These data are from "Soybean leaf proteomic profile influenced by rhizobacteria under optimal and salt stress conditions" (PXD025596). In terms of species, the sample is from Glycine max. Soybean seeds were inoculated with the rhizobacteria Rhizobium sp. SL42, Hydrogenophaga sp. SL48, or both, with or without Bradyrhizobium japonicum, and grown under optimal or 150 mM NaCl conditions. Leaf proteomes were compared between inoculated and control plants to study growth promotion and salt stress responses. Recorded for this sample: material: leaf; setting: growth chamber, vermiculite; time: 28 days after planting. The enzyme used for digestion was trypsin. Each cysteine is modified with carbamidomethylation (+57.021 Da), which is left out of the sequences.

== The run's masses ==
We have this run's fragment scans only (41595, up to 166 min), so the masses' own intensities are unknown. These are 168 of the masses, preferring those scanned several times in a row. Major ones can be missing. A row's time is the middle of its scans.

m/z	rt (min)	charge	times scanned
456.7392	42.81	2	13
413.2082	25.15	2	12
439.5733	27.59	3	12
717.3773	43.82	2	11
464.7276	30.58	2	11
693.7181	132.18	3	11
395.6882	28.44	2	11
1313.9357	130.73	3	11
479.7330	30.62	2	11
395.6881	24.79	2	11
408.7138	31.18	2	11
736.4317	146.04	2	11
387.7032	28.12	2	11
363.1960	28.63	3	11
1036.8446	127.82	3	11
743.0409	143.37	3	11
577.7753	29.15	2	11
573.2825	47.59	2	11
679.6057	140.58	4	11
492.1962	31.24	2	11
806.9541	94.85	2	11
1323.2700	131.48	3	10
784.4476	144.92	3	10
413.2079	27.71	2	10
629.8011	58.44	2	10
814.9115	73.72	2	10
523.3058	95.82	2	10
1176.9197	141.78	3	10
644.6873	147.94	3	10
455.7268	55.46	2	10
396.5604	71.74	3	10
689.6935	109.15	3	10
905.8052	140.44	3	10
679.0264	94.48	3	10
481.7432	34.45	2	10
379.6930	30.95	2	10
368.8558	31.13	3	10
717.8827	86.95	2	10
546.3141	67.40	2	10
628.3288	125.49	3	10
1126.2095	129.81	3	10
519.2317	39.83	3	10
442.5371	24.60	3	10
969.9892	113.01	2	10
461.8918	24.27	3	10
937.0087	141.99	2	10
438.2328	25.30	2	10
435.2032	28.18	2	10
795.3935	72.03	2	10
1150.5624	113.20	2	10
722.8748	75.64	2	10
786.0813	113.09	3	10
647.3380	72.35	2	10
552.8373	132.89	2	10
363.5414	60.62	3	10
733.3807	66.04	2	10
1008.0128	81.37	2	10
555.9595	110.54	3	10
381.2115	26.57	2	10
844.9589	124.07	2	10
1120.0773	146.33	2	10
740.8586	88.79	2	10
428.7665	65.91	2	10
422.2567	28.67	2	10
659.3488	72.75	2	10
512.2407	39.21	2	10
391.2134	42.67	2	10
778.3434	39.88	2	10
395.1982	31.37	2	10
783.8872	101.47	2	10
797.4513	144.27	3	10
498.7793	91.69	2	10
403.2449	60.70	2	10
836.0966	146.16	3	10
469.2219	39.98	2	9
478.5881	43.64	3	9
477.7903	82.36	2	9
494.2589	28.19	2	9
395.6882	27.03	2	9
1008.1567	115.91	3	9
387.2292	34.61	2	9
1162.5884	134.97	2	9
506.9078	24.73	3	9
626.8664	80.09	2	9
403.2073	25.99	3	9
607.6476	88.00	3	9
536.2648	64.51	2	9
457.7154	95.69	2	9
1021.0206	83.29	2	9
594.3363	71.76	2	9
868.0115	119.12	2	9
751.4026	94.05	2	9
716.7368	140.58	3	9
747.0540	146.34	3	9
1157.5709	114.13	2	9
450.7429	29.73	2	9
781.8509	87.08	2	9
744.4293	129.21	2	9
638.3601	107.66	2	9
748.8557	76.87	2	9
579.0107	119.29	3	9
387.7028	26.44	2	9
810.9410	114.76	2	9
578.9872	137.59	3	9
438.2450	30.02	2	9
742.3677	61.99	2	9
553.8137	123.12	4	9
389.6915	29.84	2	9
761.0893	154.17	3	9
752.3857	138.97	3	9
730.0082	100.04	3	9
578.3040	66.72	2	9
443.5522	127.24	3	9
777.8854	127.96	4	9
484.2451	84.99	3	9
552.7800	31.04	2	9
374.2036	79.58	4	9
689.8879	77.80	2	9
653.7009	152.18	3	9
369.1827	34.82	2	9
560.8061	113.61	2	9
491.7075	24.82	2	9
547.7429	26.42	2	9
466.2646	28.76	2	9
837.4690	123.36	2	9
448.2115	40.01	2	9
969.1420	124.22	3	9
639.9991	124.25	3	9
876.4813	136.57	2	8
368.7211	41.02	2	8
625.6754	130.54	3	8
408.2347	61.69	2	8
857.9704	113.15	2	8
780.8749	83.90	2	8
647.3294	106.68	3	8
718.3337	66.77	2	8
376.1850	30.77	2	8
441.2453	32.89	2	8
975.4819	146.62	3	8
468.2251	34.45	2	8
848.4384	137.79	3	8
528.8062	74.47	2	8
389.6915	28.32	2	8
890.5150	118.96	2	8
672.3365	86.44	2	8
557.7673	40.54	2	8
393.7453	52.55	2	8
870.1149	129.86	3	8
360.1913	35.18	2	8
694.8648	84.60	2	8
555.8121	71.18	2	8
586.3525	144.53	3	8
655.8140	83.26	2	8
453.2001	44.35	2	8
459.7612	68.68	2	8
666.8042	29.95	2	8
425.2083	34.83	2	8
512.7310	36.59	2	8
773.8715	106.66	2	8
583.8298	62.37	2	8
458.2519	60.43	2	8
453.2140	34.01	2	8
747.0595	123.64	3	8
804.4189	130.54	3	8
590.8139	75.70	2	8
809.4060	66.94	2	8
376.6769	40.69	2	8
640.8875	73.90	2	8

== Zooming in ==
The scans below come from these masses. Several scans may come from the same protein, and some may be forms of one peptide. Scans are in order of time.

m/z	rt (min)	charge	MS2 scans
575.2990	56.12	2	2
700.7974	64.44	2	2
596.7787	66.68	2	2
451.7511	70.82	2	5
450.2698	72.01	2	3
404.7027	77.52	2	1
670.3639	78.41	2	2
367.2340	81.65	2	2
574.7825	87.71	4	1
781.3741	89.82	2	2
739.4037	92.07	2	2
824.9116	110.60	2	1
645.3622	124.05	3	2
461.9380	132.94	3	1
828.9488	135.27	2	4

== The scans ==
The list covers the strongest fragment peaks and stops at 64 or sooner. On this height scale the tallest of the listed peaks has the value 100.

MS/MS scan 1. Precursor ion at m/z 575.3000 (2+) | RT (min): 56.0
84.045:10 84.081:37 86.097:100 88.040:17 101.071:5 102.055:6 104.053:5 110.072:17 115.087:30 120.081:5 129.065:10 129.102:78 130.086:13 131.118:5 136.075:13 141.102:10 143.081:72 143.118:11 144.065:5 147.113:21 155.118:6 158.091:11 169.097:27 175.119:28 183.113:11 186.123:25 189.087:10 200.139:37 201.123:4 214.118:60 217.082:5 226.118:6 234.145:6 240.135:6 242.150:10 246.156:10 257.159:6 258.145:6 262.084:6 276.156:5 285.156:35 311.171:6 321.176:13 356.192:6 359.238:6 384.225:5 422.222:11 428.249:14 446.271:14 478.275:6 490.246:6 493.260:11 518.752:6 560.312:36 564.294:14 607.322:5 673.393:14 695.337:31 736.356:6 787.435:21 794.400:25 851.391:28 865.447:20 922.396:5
Call: AAAAAVMAATSSK
Match confidence: very strong
Lower-ranked matches: nothing close
Protein: ABC transporter domain-containing protein (LOC100809491, I1LL18)
Matched peaks: 84.081 imm K-NH3, 104.053 imm M, 115.087 a2, 129.102 y1-H2O, 130.086 y1-NH3, 143.081 b2, 147.113 y1, 186.123 a3, 214.118 b3, 234.145 y2, 242.150 int. AAV, 257.159 a4, 285.156 b4, 321.176 y3, 356.192 b5, 422.222 y4, 493.260 y5, 564.294 y6, 695.337 y7, 794.400 y8, 865.447 y9
Likely interfering peptide: DTM(ox)NINSLAR (2+), giving 175.119 y1, 217.082 b2, 246.156 y2, 359.238 y3, 446.271 y4, 560.312 y5, 673.393 y6, 787.435 y7

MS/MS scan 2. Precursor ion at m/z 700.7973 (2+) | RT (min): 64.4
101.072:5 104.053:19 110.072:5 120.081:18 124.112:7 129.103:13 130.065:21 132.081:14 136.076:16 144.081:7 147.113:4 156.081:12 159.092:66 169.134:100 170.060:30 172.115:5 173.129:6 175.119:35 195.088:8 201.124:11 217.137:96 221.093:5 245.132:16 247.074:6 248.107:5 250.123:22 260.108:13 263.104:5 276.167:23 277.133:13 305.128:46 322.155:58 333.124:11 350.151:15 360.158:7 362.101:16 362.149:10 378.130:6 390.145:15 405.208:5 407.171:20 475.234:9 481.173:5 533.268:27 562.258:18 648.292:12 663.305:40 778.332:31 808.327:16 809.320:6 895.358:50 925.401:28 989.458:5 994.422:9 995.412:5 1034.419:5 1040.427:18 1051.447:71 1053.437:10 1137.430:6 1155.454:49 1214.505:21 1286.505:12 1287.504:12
Call: WYGVSCDQETR
Match confidence: very strong
Lower-ranked matches: nothing close
Protein: Leucine rich repeat protein (LOC100804739, C6ZS03)
Matched peaks: 101.072 imm Q, 136.076 imm Y, 159.092 imm W, 175.119 y1, 276.167 y2, 322.155 a2, 350.151 b2, 405.208 y3, 407.171 b3, 533.268 y4, 648.292 y5, 808.327 y6, 895.358 y7, 994.422 y8, 1034.419 y9-NH3, 1051.447 y9, 1214.505 y10

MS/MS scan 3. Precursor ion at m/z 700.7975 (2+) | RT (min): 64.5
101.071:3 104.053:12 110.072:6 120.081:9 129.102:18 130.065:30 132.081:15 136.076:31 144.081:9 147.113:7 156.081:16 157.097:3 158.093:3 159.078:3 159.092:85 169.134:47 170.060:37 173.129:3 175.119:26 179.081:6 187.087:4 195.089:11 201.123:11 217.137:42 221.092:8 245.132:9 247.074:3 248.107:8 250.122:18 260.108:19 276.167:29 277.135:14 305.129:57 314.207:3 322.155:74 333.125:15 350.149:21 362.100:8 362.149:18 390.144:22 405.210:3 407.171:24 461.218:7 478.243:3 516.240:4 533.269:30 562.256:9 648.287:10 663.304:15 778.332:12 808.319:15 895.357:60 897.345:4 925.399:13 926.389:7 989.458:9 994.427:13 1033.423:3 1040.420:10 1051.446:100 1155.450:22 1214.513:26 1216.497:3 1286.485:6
Same precursor as scan 2 and at about the same time. Shared peaks include scan 2's y3, y4, y5, y6, y7, y8, y9 and y10.
Call: WYGVSCDQETR
Match confidence: very strong
Lower-ranked matches: nothing close
Protein: Leucine rich repeat protein (LOC100804739, C6ZS03)
Matched peaks: 101.071 imm Q, 129.102 int. GV-CO, 136.076 imm Y, 157.097 int. GV, 158.093 y1-NH3, 159.092 imm W, 175.119 y1, 221.092 int. YG, 276.167 y2, 322.155 a2, 350.149 b2, 405.210 y3, 407.171 b3, 516.240 y4-NH3, 533.269 y4, 648.287 y5, 808.319 y6, 895.357 y7, 994.427 y8, 1051.446 y9, 1214.513 y10

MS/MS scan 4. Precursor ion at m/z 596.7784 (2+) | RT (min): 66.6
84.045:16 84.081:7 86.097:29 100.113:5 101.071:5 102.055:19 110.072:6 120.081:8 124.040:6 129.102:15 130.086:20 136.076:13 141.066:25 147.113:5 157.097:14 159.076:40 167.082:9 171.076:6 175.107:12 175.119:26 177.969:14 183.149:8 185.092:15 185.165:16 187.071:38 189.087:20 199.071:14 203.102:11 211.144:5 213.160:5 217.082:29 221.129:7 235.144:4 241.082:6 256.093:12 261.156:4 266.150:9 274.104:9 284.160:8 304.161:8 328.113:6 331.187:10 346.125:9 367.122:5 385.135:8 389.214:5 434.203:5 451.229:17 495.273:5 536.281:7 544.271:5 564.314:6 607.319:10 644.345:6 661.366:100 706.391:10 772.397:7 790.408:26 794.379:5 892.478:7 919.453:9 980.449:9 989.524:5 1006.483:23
Call: GESEEPIFER
Match confidence: very strong
Lower-ranked matches: nothing close
Protein: Leucine rich repeat protein (LOC100804739, C6ZS03)
Matched peaks: 84.045 imm E-H2O, 86.097 imm L/I, 102.055 imm E, 120.081 imm F, 159.076 a2, 175.119 y1, 183.149 int. PI-CO, 187.071 b2, 189.087 int. ES-CO, 199.071 int. ES-H2O, 211.144 int. PI, 217.082 int. ES, 256.093 b3-H2O, 274.104 b3, 304.161 y2, 328.113 int. ESE-H2O, 331.187 y5 2+, 346.125 int. ESE, 385.135 b4-H2O, 434.203 y3-NH3, 451.229 y3, 564.314 y4, 644.345 y5-NH3, 661.366 y5, 772.397 y6-H2O, 790.408 y6, 919.453 y7, 1006.483 y8
Likely interfering peptide: TTPSVVAFNQK (2+), giving 147.113 y1, 203.102 b2, 389.214 y3, 536.281 y4, 607.319 y5, 706.391 y6

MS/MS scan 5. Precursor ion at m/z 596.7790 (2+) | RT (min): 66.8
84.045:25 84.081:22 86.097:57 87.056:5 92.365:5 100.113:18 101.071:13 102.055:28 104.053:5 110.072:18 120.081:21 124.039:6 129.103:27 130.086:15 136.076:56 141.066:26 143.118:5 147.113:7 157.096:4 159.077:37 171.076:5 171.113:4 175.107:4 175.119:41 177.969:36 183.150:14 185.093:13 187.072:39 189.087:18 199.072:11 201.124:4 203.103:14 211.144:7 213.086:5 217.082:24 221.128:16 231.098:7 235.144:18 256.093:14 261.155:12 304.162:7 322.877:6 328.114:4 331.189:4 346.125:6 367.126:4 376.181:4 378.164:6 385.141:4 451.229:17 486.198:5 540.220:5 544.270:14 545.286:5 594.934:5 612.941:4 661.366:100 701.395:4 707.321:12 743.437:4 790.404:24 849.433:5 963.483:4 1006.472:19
Same precursor as scan 4 and at about the same time. Recurring here: that scan's b2, y1, y2, y3, y5, y5 2+, y6 and y8.
Call: GESEEPIFER
Match confidence: very strong
Lower-ranked matches: nothing close
Protein: Leucine rich repeat protein (LOC100804739, C6ZS03)
Matched peaks: 84.045 imm E-H2O, 86.097 imm L/I, 102.055 imm E, 120.081 imm F, 159.077 a2, 175.119 y1, 187.072 b2, 256.093 b3-H2O, 304.162 y2, 328.114 int. ESE-H2O, 331.189 y5 2+, 346.125 int. ESE, 385.141 b4-H2O, 451.229 y3, 661.366 y5, 790.404 y6, 1006.472 y8

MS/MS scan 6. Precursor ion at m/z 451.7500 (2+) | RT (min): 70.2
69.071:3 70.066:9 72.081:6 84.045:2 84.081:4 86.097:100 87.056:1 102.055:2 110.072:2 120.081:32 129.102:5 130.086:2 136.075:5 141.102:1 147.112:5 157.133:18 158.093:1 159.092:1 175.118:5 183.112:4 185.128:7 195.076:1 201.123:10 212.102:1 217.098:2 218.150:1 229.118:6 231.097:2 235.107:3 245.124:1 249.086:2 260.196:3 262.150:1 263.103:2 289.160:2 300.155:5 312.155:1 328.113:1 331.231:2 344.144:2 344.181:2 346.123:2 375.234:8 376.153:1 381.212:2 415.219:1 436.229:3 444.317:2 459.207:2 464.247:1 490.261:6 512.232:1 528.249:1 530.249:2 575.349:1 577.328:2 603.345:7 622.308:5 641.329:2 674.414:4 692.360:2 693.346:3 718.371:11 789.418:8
Call: LADLDLSR
Match confidence: very strong
Lower-ranked matches: nothing close
Protein: Leucine rich repeat protein (LOC100804739, C6ZS03)
Matched peaks: 86.097 imm L/I, 157.133 a2, 158.093 y1-NH3, 175.118 y1, 183.112 int. LS-H2O, 185.128 b2, 201.123 int. LS, 229.118 int. DL, 245.124 y2-NH3, 262.150 y2, 300.155 b3, 344.144 int. DLD, 375.234 y3, 490.261 y4, 603.345 y5, 718.371 y6

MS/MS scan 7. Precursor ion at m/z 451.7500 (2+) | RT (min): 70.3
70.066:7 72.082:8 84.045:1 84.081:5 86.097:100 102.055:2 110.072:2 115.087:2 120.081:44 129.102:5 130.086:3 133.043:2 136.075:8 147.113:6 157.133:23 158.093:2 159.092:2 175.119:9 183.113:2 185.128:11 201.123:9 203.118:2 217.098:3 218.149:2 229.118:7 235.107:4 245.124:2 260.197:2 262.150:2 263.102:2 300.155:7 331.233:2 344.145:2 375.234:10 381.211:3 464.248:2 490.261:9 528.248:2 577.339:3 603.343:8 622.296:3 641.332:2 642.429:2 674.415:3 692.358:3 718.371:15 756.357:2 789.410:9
The same precursor as scan 6 and at about the same time. The peaks in common include scan 6's b2, b3, y1, y2, y3, y4, y5 and y6.
Call: LADLDLSR
Match confidence: very strong
Lower-ranked matches: nothing close
Protein: Leucine rich repeat protein (LOC100804739, C6ZS03)
Matched peaks: 86.097 imm L/I, 157.133 a2, 158.093 y1-NH3, 175.119 y1, 183.113 int. LS-H2O, 185.128 b2, 201.123 int. LS, 229.118 int. DL, 245.124 y2-NH3, 262.150 y2, 300.155 b3, 344.145 int. DLD, 375.234 y3, 490.261 y4, 603.343 y5, 718.371 y6, 789.410 y7

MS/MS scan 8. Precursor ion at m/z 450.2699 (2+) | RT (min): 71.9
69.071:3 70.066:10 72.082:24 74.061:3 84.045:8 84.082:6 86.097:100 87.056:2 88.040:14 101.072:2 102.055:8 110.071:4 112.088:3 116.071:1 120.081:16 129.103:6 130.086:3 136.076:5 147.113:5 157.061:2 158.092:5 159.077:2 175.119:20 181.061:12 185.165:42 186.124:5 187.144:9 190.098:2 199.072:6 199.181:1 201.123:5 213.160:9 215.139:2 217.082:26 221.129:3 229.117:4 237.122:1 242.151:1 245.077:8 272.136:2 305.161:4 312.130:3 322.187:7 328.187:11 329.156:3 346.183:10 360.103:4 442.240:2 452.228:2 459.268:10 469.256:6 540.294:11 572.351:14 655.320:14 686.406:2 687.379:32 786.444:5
Call: IVDLIGNR
Match confidence: very strong
Lower-ranked matches: nothing close
Protein: Leucine rich repeat protein (LOC100804739, C6ZS03)
Matched peaks: 72.082 imm V, 86.097 imm L/I, 87.056 imm N, 88.040 imm D, 112.088 imm R-NH3, 158.092 y1-NH3, 175.119 y1, 185.165 a2, 201.123 int. DL-CO, 213.160 b2, 229.117 int. DL, 272.136 y2-NH3, 328.187 b3, 329.156 y3-NH3, 346.183 y3, 442.240 y4-NH3, 459.268 y4, 572.351 y5, 687.379 y6, 786.444 y7
Likely interfering peptide: DEDAFFR (2+), giving 245.077 b2, 322.187 y2, 360.103 b3, 469.256 y3, 540.294 y4, 655.320 y5

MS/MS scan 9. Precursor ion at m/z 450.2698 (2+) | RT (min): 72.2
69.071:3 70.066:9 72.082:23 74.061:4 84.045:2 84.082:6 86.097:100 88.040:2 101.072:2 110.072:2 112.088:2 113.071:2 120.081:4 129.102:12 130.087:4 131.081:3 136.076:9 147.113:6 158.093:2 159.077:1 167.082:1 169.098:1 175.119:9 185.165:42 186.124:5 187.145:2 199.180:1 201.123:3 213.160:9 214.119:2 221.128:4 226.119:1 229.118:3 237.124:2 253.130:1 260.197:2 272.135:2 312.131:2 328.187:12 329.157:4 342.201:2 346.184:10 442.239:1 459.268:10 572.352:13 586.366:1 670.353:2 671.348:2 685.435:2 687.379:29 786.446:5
Same precursor as scan 8 and at about the same time. The peaks in common include that scan's b2, b3, y1, y3, y4, y5, y6 and y7.
Call: IVDLIGNR
Match confidence: very strong
Lower-ranked matches: nothing close
Protein: Leucine rich repeat protein (LOC100804739, C6ZS03)
Matched peaks: 72.082 imm V, 86.097 imm L/I, 88.040 imm D, 112.088 imm R-NH3, 158.093 y1-NH3, 175.119 y1, 185.165 a2, 201.123 int. DL-CO, 213.160 b2, 229.118 int. DL, 272.135 y2-NH3, 328.187 b3, 329.157 y3-NH3, 342.201 int. DLI, 346.184 y3, 442.239 y4-NH3, 459.268 y4, 572.352 y5, 670.353 y6-NH3, 687.379 y6, 786.446 y7

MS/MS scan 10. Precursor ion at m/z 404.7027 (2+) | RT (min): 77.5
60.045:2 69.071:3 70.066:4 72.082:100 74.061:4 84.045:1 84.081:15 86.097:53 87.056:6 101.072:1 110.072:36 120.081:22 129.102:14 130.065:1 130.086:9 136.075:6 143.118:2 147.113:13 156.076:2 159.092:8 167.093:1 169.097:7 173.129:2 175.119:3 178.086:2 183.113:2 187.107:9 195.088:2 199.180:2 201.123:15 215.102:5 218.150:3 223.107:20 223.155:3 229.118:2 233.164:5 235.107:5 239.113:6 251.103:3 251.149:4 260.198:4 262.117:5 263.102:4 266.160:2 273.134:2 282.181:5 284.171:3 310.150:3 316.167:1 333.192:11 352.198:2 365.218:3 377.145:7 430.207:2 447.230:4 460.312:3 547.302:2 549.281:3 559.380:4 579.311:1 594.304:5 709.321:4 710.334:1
Call: VDFGWGK
Match confidence: strong
Lower-ranked matches: nothing close
Protein: Uncharacterized protein (LOC100785067, I1N108)
Matched peaks: 72.082 imm V, 84.081 imm K-NH3, 120.081 imm F, 129.102 y1-H2O, 130.086 y1-NH3, 147.113 y1, 159.092 imm W, 187.107 a2, 215.102 b2, 430.207 y4-NH3, 447.230 y4, 594.304 y5, 709.321 y6

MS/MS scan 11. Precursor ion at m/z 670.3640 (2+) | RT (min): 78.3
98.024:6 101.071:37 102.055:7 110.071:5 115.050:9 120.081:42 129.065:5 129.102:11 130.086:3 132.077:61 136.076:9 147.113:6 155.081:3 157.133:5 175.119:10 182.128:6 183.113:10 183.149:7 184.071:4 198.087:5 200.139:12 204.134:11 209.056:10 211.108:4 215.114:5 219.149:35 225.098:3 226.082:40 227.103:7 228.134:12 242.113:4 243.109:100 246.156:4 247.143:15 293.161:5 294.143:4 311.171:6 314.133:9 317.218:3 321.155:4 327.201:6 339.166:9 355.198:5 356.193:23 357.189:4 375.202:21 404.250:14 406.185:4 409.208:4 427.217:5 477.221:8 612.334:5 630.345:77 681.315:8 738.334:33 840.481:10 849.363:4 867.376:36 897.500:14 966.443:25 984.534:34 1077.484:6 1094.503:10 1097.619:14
Call: NQISGPIPESLGK
Match confidence: very strong
Lower-ranked matches: nothing close
Protein: Leucine rich repeat protein (LOC100804739, C6ZS03)
Matched peaks: 101.071 imm Q, 102.055 imm E, 129.102 y1-H2O, 130.086 y1-NH3, 147.113 y1, 155.081 int. GP, 204.134 y2, 215.114 a2, 225.098 b2-H2O, 226.082 b2-NH3, 227.103 int. PE, 242.113 int. SGP, 243.109 b2, 314.133 int. PES, 317.218 y3, 339.166 b3-NH3, 355.198 int. ISGP, 356.193 b3, 404.250 y4, 427.217 int. IPES, 612.334 y6-H2O, 630.345 y6, 840.481 y8, 897.500 y9, 984.534 y10, 1097.619 y11
Likely interfering peptide: FVQVEGGFACAR (2+), giving 175.119 y1, 246.156 y2, 247.143 b2, 375.202 b3, 406.185 y3, 477.221 y4, 681.315 y6, 738.334 y7, 867.376 y8, 966.443 y9, 1094.503 y10

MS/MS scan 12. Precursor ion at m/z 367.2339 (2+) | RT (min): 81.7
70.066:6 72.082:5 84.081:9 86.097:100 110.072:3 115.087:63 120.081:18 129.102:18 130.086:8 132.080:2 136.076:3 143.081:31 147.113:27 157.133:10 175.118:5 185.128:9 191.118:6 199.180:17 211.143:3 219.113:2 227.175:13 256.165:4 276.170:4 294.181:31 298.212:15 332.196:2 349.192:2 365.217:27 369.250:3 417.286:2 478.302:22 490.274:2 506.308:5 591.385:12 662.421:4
Call: AALLAFK
Match confidence: very strong
Lower-ranked matches: nothing close
Protein: Leucine rich repeat protein (LOC100804739, C6ZS03)
Matched peaks: 84.081 imm K-NH3, 86.097 imm L/I, 115.087 a2, 120.081 imm F, 129.102 y1-H2O, 130.086 y1-NH3, 143.081 b2, 147.113 y1, 157.133 int. AL-CO, 185.128 int. AL, 191.118 int. AF-CO, 199.180 int. LL-CO, 219.113 int. AF, 227.175 int. LL, 256.165 b3, 276.170 y2-H2O, 294.181 y2, 298.212 int. ALL, 332.196 int. LAF, 365.217 y3, 369.250 b4, 478.302 y4, 591.385 y5, 662.421 y6

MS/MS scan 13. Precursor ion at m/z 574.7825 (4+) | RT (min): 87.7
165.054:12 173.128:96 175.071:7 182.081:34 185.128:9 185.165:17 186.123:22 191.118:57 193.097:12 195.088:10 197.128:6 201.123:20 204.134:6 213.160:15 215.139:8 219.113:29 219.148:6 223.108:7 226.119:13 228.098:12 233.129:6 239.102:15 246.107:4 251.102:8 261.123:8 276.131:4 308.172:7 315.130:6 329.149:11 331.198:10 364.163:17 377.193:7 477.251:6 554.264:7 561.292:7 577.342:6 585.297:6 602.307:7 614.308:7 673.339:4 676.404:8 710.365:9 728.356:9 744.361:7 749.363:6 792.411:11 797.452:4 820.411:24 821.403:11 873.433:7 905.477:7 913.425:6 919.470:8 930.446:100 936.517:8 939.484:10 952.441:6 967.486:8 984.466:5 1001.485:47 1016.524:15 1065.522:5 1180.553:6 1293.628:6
Call: SISSASYIGHLDLSHNHLCGK
Match confidence: very strong
Lower-ranked matches: nothing close
Protein: Leucine rich repeat protein (LOC100804739, C6ZS03)
Matched peaks: 173.128 a2, 186.123 y2-H2O, 201.123 b2, 204.134 y2, 228.098 int. SSA-H2O, 246.107 int. SSA, 308.172 int. IGH, 364.163 y3, 477.251 y4, 614.308 y5, 728.356 y6, 744.361 y13 2+, 873.433 y15-H2O 2+, 952.441 y8, 1065.522 y9, 1180.553 y10, 1293.628 y11

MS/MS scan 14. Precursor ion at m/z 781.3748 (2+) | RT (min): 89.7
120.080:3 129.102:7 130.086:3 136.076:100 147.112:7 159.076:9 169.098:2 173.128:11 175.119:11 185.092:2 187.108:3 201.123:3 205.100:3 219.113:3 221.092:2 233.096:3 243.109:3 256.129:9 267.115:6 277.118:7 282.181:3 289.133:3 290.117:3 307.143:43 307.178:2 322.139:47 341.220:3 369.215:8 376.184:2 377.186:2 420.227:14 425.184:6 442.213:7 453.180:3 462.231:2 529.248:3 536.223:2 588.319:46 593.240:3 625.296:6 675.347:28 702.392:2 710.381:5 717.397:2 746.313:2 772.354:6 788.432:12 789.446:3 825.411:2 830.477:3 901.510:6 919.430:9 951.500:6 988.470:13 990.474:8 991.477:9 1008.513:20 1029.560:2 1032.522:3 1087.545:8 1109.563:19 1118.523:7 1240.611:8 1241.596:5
Call: TGYMTGYISPAICK
Match confidence: very strong
Lower-ranked matches: nothing close
Protein: Leucine rich repeat protein (LOC100804739, C6ZS03)
Matched peaks: 129.102 y1-H2O, 130.086 y1-NH3, 136.076 imm Y, 147.112 y1, 159.076 b2, 169.098 int. PA, 173.128 int. IS-CO, 185.092 int. SP, 201.123 int. IS, 205.100 int. MT-CO, 221.092 int. GY, 233.096 int. MT, 256.129 int. SPA, 282.181 int. PAI, 289.133 y2-H2O, 290.117 y2-NH3, 307.143 y2, 322.139 b3, 369.215 int. ISPA, 420.227 y3, 425.184 a4, 442.213 int. PAIC, 453.180 b4, 536.223 b5-H2O, 588.319 y5, 593.240 b6-H2O, 675.347 y6, 788.432 y7, 951.500 y8, 991.477 y9-NH3, 1008.513 y9, 1109.563 y10, 1240.611 y11

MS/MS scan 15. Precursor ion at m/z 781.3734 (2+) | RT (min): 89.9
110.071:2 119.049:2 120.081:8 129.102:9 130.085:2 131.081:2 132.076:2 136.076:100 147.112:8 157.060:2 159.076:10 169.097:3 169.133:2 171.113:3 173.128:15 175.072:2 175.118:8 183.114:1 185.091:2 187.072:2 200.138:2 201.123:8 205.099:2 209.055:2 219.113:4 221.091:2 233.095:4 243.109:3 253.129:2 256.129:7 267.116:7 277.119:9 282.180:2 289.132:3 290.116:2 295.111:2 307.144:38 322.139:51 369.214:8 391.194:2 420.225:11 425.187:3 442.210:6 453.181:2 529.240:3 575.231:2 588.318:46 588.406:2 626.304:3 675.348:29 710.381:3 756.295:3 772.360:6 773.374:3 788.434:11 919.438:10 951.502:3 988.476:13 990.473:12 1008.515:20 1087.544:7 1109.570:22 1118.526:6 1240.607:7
The same precursor as scan 14 and at about the same time. Recurring here: scan 14's y3, y5, y6, y7, y8, y9, y10 and y11.
Call: TGYMTGYISPAICK
Match confidence: very strong
Lower-ranked matches: nothing close
Protein: Leucine rich repeat protein (LOC100804739, C6ZS03)
Matched peaks: 129.102 y1-H2O, 130.085 y1-NH3, 131.081 a2, 136.076 imm Y, 147.112 y1, 159.076 b2, 169.097 int. PA, 173.128 int. IS-CO, 183.114 int. IS-H2O, 185.091 int. SP, 201.123 int. IS, 205.099 int. MT-CO, 221.091 int. GY, 233.095 int. MT, 256.129 int. SPA, 267.116 int. YM-CO, 282.180 int. PAI, 289.132 y2-H2O, 290.116 y2-NH3, 295.111 int. YM, 307.144 y2, 322.139 b3, 369.214 int. ISPA, 420.225 y3, 425.187 a4, 442.210 int. PAIC, 453.181 b4, 588.318 y5, 675.348 y6, 756.295 b7-H2O, 772.360 precursor-H2O 2+, 788.434 y7, 951.502 y8, 1008.515 y9, 1109.570 y10, 1240.607 y11

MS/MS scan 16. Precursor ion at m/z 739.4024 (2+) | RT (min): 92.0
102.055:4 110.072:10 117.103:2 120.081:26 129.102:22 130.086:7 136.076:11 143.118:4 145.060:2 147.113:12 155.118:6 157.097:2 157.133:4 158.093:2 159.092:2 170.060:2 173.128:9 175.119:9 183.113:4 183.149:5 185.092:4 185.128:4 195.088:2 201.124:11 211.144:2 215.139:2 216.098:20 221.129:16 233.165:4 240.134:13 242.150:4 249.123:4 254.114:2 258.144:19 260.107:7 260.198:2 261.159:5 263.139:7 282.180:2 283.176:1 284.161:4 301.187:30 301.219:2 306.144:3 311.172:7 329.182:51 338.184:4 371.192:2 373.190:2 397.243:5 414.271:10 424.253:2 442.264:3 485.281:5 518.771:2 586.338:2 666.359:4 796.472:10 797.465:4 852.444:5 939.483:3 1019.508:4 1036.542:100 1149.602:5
Call: LSGAIPSSVSQIYR
Match confidence: very strong
Lower-ranked matches: nothing close
Protein: Leucine rich repeat protein (LOC100804739, C6ZS03)
Matched peaks: 136.076 imm Y, 145.060 int. SG, 157.097 int. PS-CO, 157.133 int. AI-CO, 158.093 y1-NH3, 173.128 a2, 175.119 y1, 183.113 b2-H2O, 183.149 int. IP-CO, 185.092 int. PS, 185.128 int. AI, 201.124 b2, 211.144 int. IP, 216.098 int. SQ, 240.134 b3-H2O, 242.150 int. QI, 258.144 b3, 282.180 int. AIP, 301.187 a4, 311.172 b4-H2O, 329.182 b4, 338.184 y2, 371.192 int. PSSV, 414.271 a5, 424.253 b5-H2O, 442.264 b5, 518.771 y9 2+, 666.359 y5, 852.444 y7, 939.483 y8, 1019.508 y9-NH3, 1036.542 y9

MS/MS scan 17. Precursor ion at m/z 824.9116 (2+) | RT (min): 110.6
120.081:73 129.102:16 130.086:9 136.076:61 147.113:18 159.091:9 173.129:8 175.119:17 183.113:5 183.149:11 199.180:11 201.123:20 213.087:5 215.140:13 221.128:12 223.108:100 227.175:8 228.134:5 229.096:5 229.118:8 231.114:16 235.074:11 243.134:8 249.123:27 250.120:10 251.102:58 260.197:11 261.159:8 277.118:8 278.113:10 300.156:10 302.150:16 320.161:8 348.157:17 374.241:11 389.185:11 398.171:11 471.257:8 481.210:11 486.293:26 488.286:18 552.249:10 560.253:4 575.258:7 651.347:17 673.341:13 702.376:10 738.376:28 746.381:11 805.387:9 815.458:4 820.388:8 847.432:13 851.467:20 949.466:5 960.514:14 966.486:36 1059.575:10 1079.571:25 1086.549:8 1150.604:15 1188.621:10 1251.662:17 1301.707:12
Call: SYFTALDLSYNNLK
Match confidence: very strong
Lower-ranked matches: nothing close
Protein: Leucine rich repeat protein (LOC100804739, C6ZS03)
Matched peaks: 120.081 imm F, 129.102 y1-H2O, 130.086 y1-NH3, 136.076 imm Y, 147.113 y1, 173.129 int. LS-CO, 183.113 int. LS-H2O, 201.123 int. LS, 221.128 int. FT-CO, 223.108 a2, 228.134 int. NL, 229.118 int. LD, 231.114 int. FT-H2O, 249.123 int. FT, 250.120 int. YN-CO, 251.102 b2, 260.197 y2, 278.113 int. YN, 300.156 int. ALD, 302.150 int. FTA-H2O, 320.161 int. FTA, 374.241 y3, 398.171 b3, 471.257 y4-NH3, 481.210 b4-H2O, 488.286 y4, 552.249 b5-H2O, 651.347 y5, 738.376 y6, 851.467 y7, 949.466 y8-NH3, 966.486 y8, 1079.571 y9, 1150.604 y10, 1251.662 y11

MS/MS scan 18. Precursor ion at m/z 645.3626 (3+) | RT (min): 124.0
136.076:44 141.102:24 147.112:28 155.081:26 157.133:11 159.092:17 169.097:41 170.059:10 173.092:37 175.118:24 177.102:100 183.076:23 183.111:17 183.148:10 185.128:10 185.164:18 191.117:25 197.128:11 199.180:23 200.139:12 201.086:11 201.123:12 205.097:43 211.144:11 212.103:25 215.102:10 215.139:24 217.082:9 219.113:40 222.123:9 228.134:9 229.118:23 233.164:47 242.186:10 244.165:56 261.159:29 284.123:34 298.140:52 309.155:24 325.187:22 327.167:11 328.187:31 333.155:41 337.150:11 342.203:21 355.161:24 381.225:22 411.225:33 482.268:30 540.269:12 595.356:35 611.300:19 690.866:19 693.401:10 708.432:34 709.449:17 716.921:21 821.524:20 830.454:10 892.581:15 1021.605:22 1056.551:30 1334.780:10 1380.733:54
Call: GFQVAPAELEALLLTHPK
Match confidence: very strong
Lower-ranked matches: nothing close
Protein: 4-coumarate--CoA ligase 1 (P31686)
Matched peaks: 147.112 y1, 177.102 a2, 191.117 y3 2+, 205.097 b2, 244.165 y2, 298.140 int. PAE, 333.155 b3, 381.225 y3, 411.225 int. PAEL, 482.268 y4, 540.269 int. PAELE, 595.356 y5, 611.300 int. PAELEA, 708.432 y6, 821.524 y7, 1021.605 y9, 1334.780 y12

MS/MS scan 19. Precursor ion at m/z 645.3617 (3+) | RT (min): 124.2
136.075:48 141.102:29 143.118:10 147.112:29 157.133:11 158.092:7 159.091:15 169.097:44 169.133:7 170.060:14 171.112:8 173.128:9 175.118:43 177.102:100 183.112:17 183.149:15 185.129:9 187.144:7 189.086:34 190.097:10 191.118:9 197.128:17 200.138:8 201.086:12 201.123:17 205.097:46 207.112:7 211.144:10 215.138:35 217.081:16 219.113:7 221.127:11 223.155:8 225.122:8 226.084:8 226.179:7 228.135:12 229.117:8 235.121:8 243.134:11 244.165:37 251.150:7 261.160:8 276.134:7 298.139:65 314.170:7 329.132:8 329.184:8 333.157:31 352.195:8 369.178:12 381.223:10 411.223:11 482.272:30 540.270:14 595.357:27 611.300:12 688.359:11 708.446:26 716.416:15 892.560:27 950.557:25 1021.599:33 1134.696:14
Same precursor as scan 18 and at about the same time. The peaks in common include scan 18's y1, y2, y3, y3 2+, y4, y5, y6 and y9.
Call: GFQVAPAELEALLLTHPK
Match confidence: very strong
Lower-ranked matches: nothing close
Protein: 4-coumarate--CoA ligase 1 (P31686)
Matched peaks: 147.112 y1, 177.102 a2, 191.118 y3 2+, 205.097 b2, 244.165 y2, 298.139 int. PAE, 314.170 int. AEL, 333.157 b3, 352.195 int. LTH, 369.178 int. APAE, 381.223 y3, 411.223 int. PAEL, 482.272 y4, 540.270 int. PAELE, 595.357 y5, 611.300 int. PAELEA, 708.446 y6, 716.416 y13 2+, 892.560 y8, 1021.599 y9, 1134.696 y10

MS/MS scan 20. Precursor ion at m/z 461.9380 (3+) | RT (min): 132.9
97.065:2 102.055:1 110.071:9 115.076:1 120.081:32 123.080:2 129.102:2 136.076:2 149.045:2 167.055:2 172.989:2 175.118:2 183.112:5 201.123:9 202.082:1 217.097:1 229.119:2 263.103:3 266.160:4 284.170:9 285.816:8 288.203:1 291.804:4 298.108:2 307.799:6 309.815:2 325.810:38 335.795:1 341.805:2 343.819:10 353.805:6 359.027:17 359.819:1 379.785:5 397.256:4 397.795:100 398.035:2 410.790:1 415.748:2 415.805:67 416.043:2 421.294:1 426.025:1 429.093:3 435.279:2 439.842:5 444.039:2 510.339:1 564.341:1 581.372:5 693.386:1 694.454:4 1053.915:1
Call: FDINSLLALIHK
Match confidence: very strong
Lower-ranked matches: nothing close
Protein: 4-coumarate--CoA ligase 1 (P31686)
Matched peaks: 110.071 imm H, 120.081 imm F, 129.102 y1-H2O, 263.103 b2, 266.160 y2-H2O, 284.170 y2, 397.256 y3, 510.339 y4, 564.341 y5-NH3, 581.372 y5, 694.454 y6

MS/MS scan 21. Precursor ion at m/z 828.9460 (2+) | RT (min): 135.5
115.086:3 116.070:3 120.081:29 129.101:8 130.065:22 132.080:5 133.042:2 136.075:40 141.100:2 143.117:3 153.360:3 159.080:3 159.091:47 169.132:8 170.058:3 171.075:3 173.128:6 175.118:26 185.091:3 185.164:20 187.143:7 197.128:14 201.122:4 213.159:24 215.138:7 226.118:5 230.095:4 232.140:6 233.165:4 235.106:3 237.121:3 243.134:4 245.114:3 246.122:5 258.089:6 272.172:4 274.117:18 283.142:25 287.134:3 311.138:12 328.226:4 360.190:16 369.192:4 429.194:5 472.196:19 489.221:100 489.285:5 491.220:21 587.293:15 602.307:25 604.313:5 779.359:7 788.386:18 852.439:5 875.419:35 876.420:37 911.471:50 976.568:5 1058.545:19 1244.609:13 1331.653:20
Call: VLLSWFPNIPWER
Match confidence: very strong
Lower-ranked matches: nothing close
Protein: YGGT family protein (LOC100819562, I1KVT3)
Matched peaks: 120.081 imm F, 159.091 imm W, 175.118 y1, 185.164 a2, 213.159 b2, 287.134 y2-NH3, 587.293 y4, 911.471 y7, 1058.545 y8, 1244.609 y9, 1331.653 y10
Likely interfering peptide: YFSPVYLFDDGSTISWIPCGR (3+), giving 232.140 y2, 311.138 b2, 489.221 y4, 602.307 y5, 788.386 y6, 875.419 y7

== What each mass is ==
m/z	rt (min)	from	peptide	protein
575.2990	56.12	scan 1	AAAAAVMAATSSK	ABC transporter domain-containing protein (I1LL18)
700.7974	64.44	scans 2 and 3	WYGVSCDQETR	Leucine rich repeat protein (C6ZS03)
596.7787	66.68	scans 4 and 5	GESEEPIFER	Leucine rich repeat protein (C6ZS03)
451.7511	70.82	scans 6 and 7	LADLDLSR	Leucine rich repeat protein (C6ZS03)
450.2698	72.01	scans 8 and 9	IVDLIGNR	Leucine rich repeat protein (C6ZS03)
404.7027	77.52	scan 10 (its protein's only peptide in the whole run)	VDFGWGK	Uncharacterized protein (I1N108) (rests on one peptide)
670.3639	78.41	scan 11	NQISGPIPESLGK	Leucine rich repeat protein (C6ZS03)
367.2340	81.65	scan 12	AALLAFK	Leucine rich repeat protein (C6ZS03)
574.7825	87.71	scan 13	SISSASYIGHLDLSHNHLCGK	Leucine rich repeat protein (C6ZS03)
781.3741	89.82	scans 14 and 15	TGYMTGYISPAICK	Leucine rich repeat protein (C6ZS03)
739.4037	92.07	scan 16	LSGAIPSSVSQIYR	Leucine rich repeat protein (C6ZS03)
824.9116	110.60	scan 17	SYFTALDLSYNNLK	Leucine rich repeat protein (C6ZS03)
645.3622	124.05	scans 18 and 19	GFQVAPAELEALLLTHPK	4-coumarate--CoA ligase 1 (P31686)
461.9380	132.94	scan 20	FDINSLLALIHK	4-coumarate--CoA ligase 1 (P31686)
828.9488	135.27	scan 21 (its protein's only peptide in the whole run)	VLLSWFPNIPWER	YGGT family protein (I1KVT3) (rests on one peptide)

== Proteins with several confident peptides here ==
- Scans 2, 3, 4, 5, 6, 7, 8, 9, 11, 12, 13, 14, 15, 16 and 17: 10 peptides of Leucine rich repeat protein (LOC100804739, C6ZS03). These scans cover residues 31-37, 60-70, 79-88, 92-105, 136-143, 216-250, 299-312 and 318-338 of its 368 residues.
- Scans 18, 19 and 20: 2 peptides of 4-coumarate--CoA ligase 1 (P31686). These scans cover residues 11-22 and 194-211 of its 293 residues.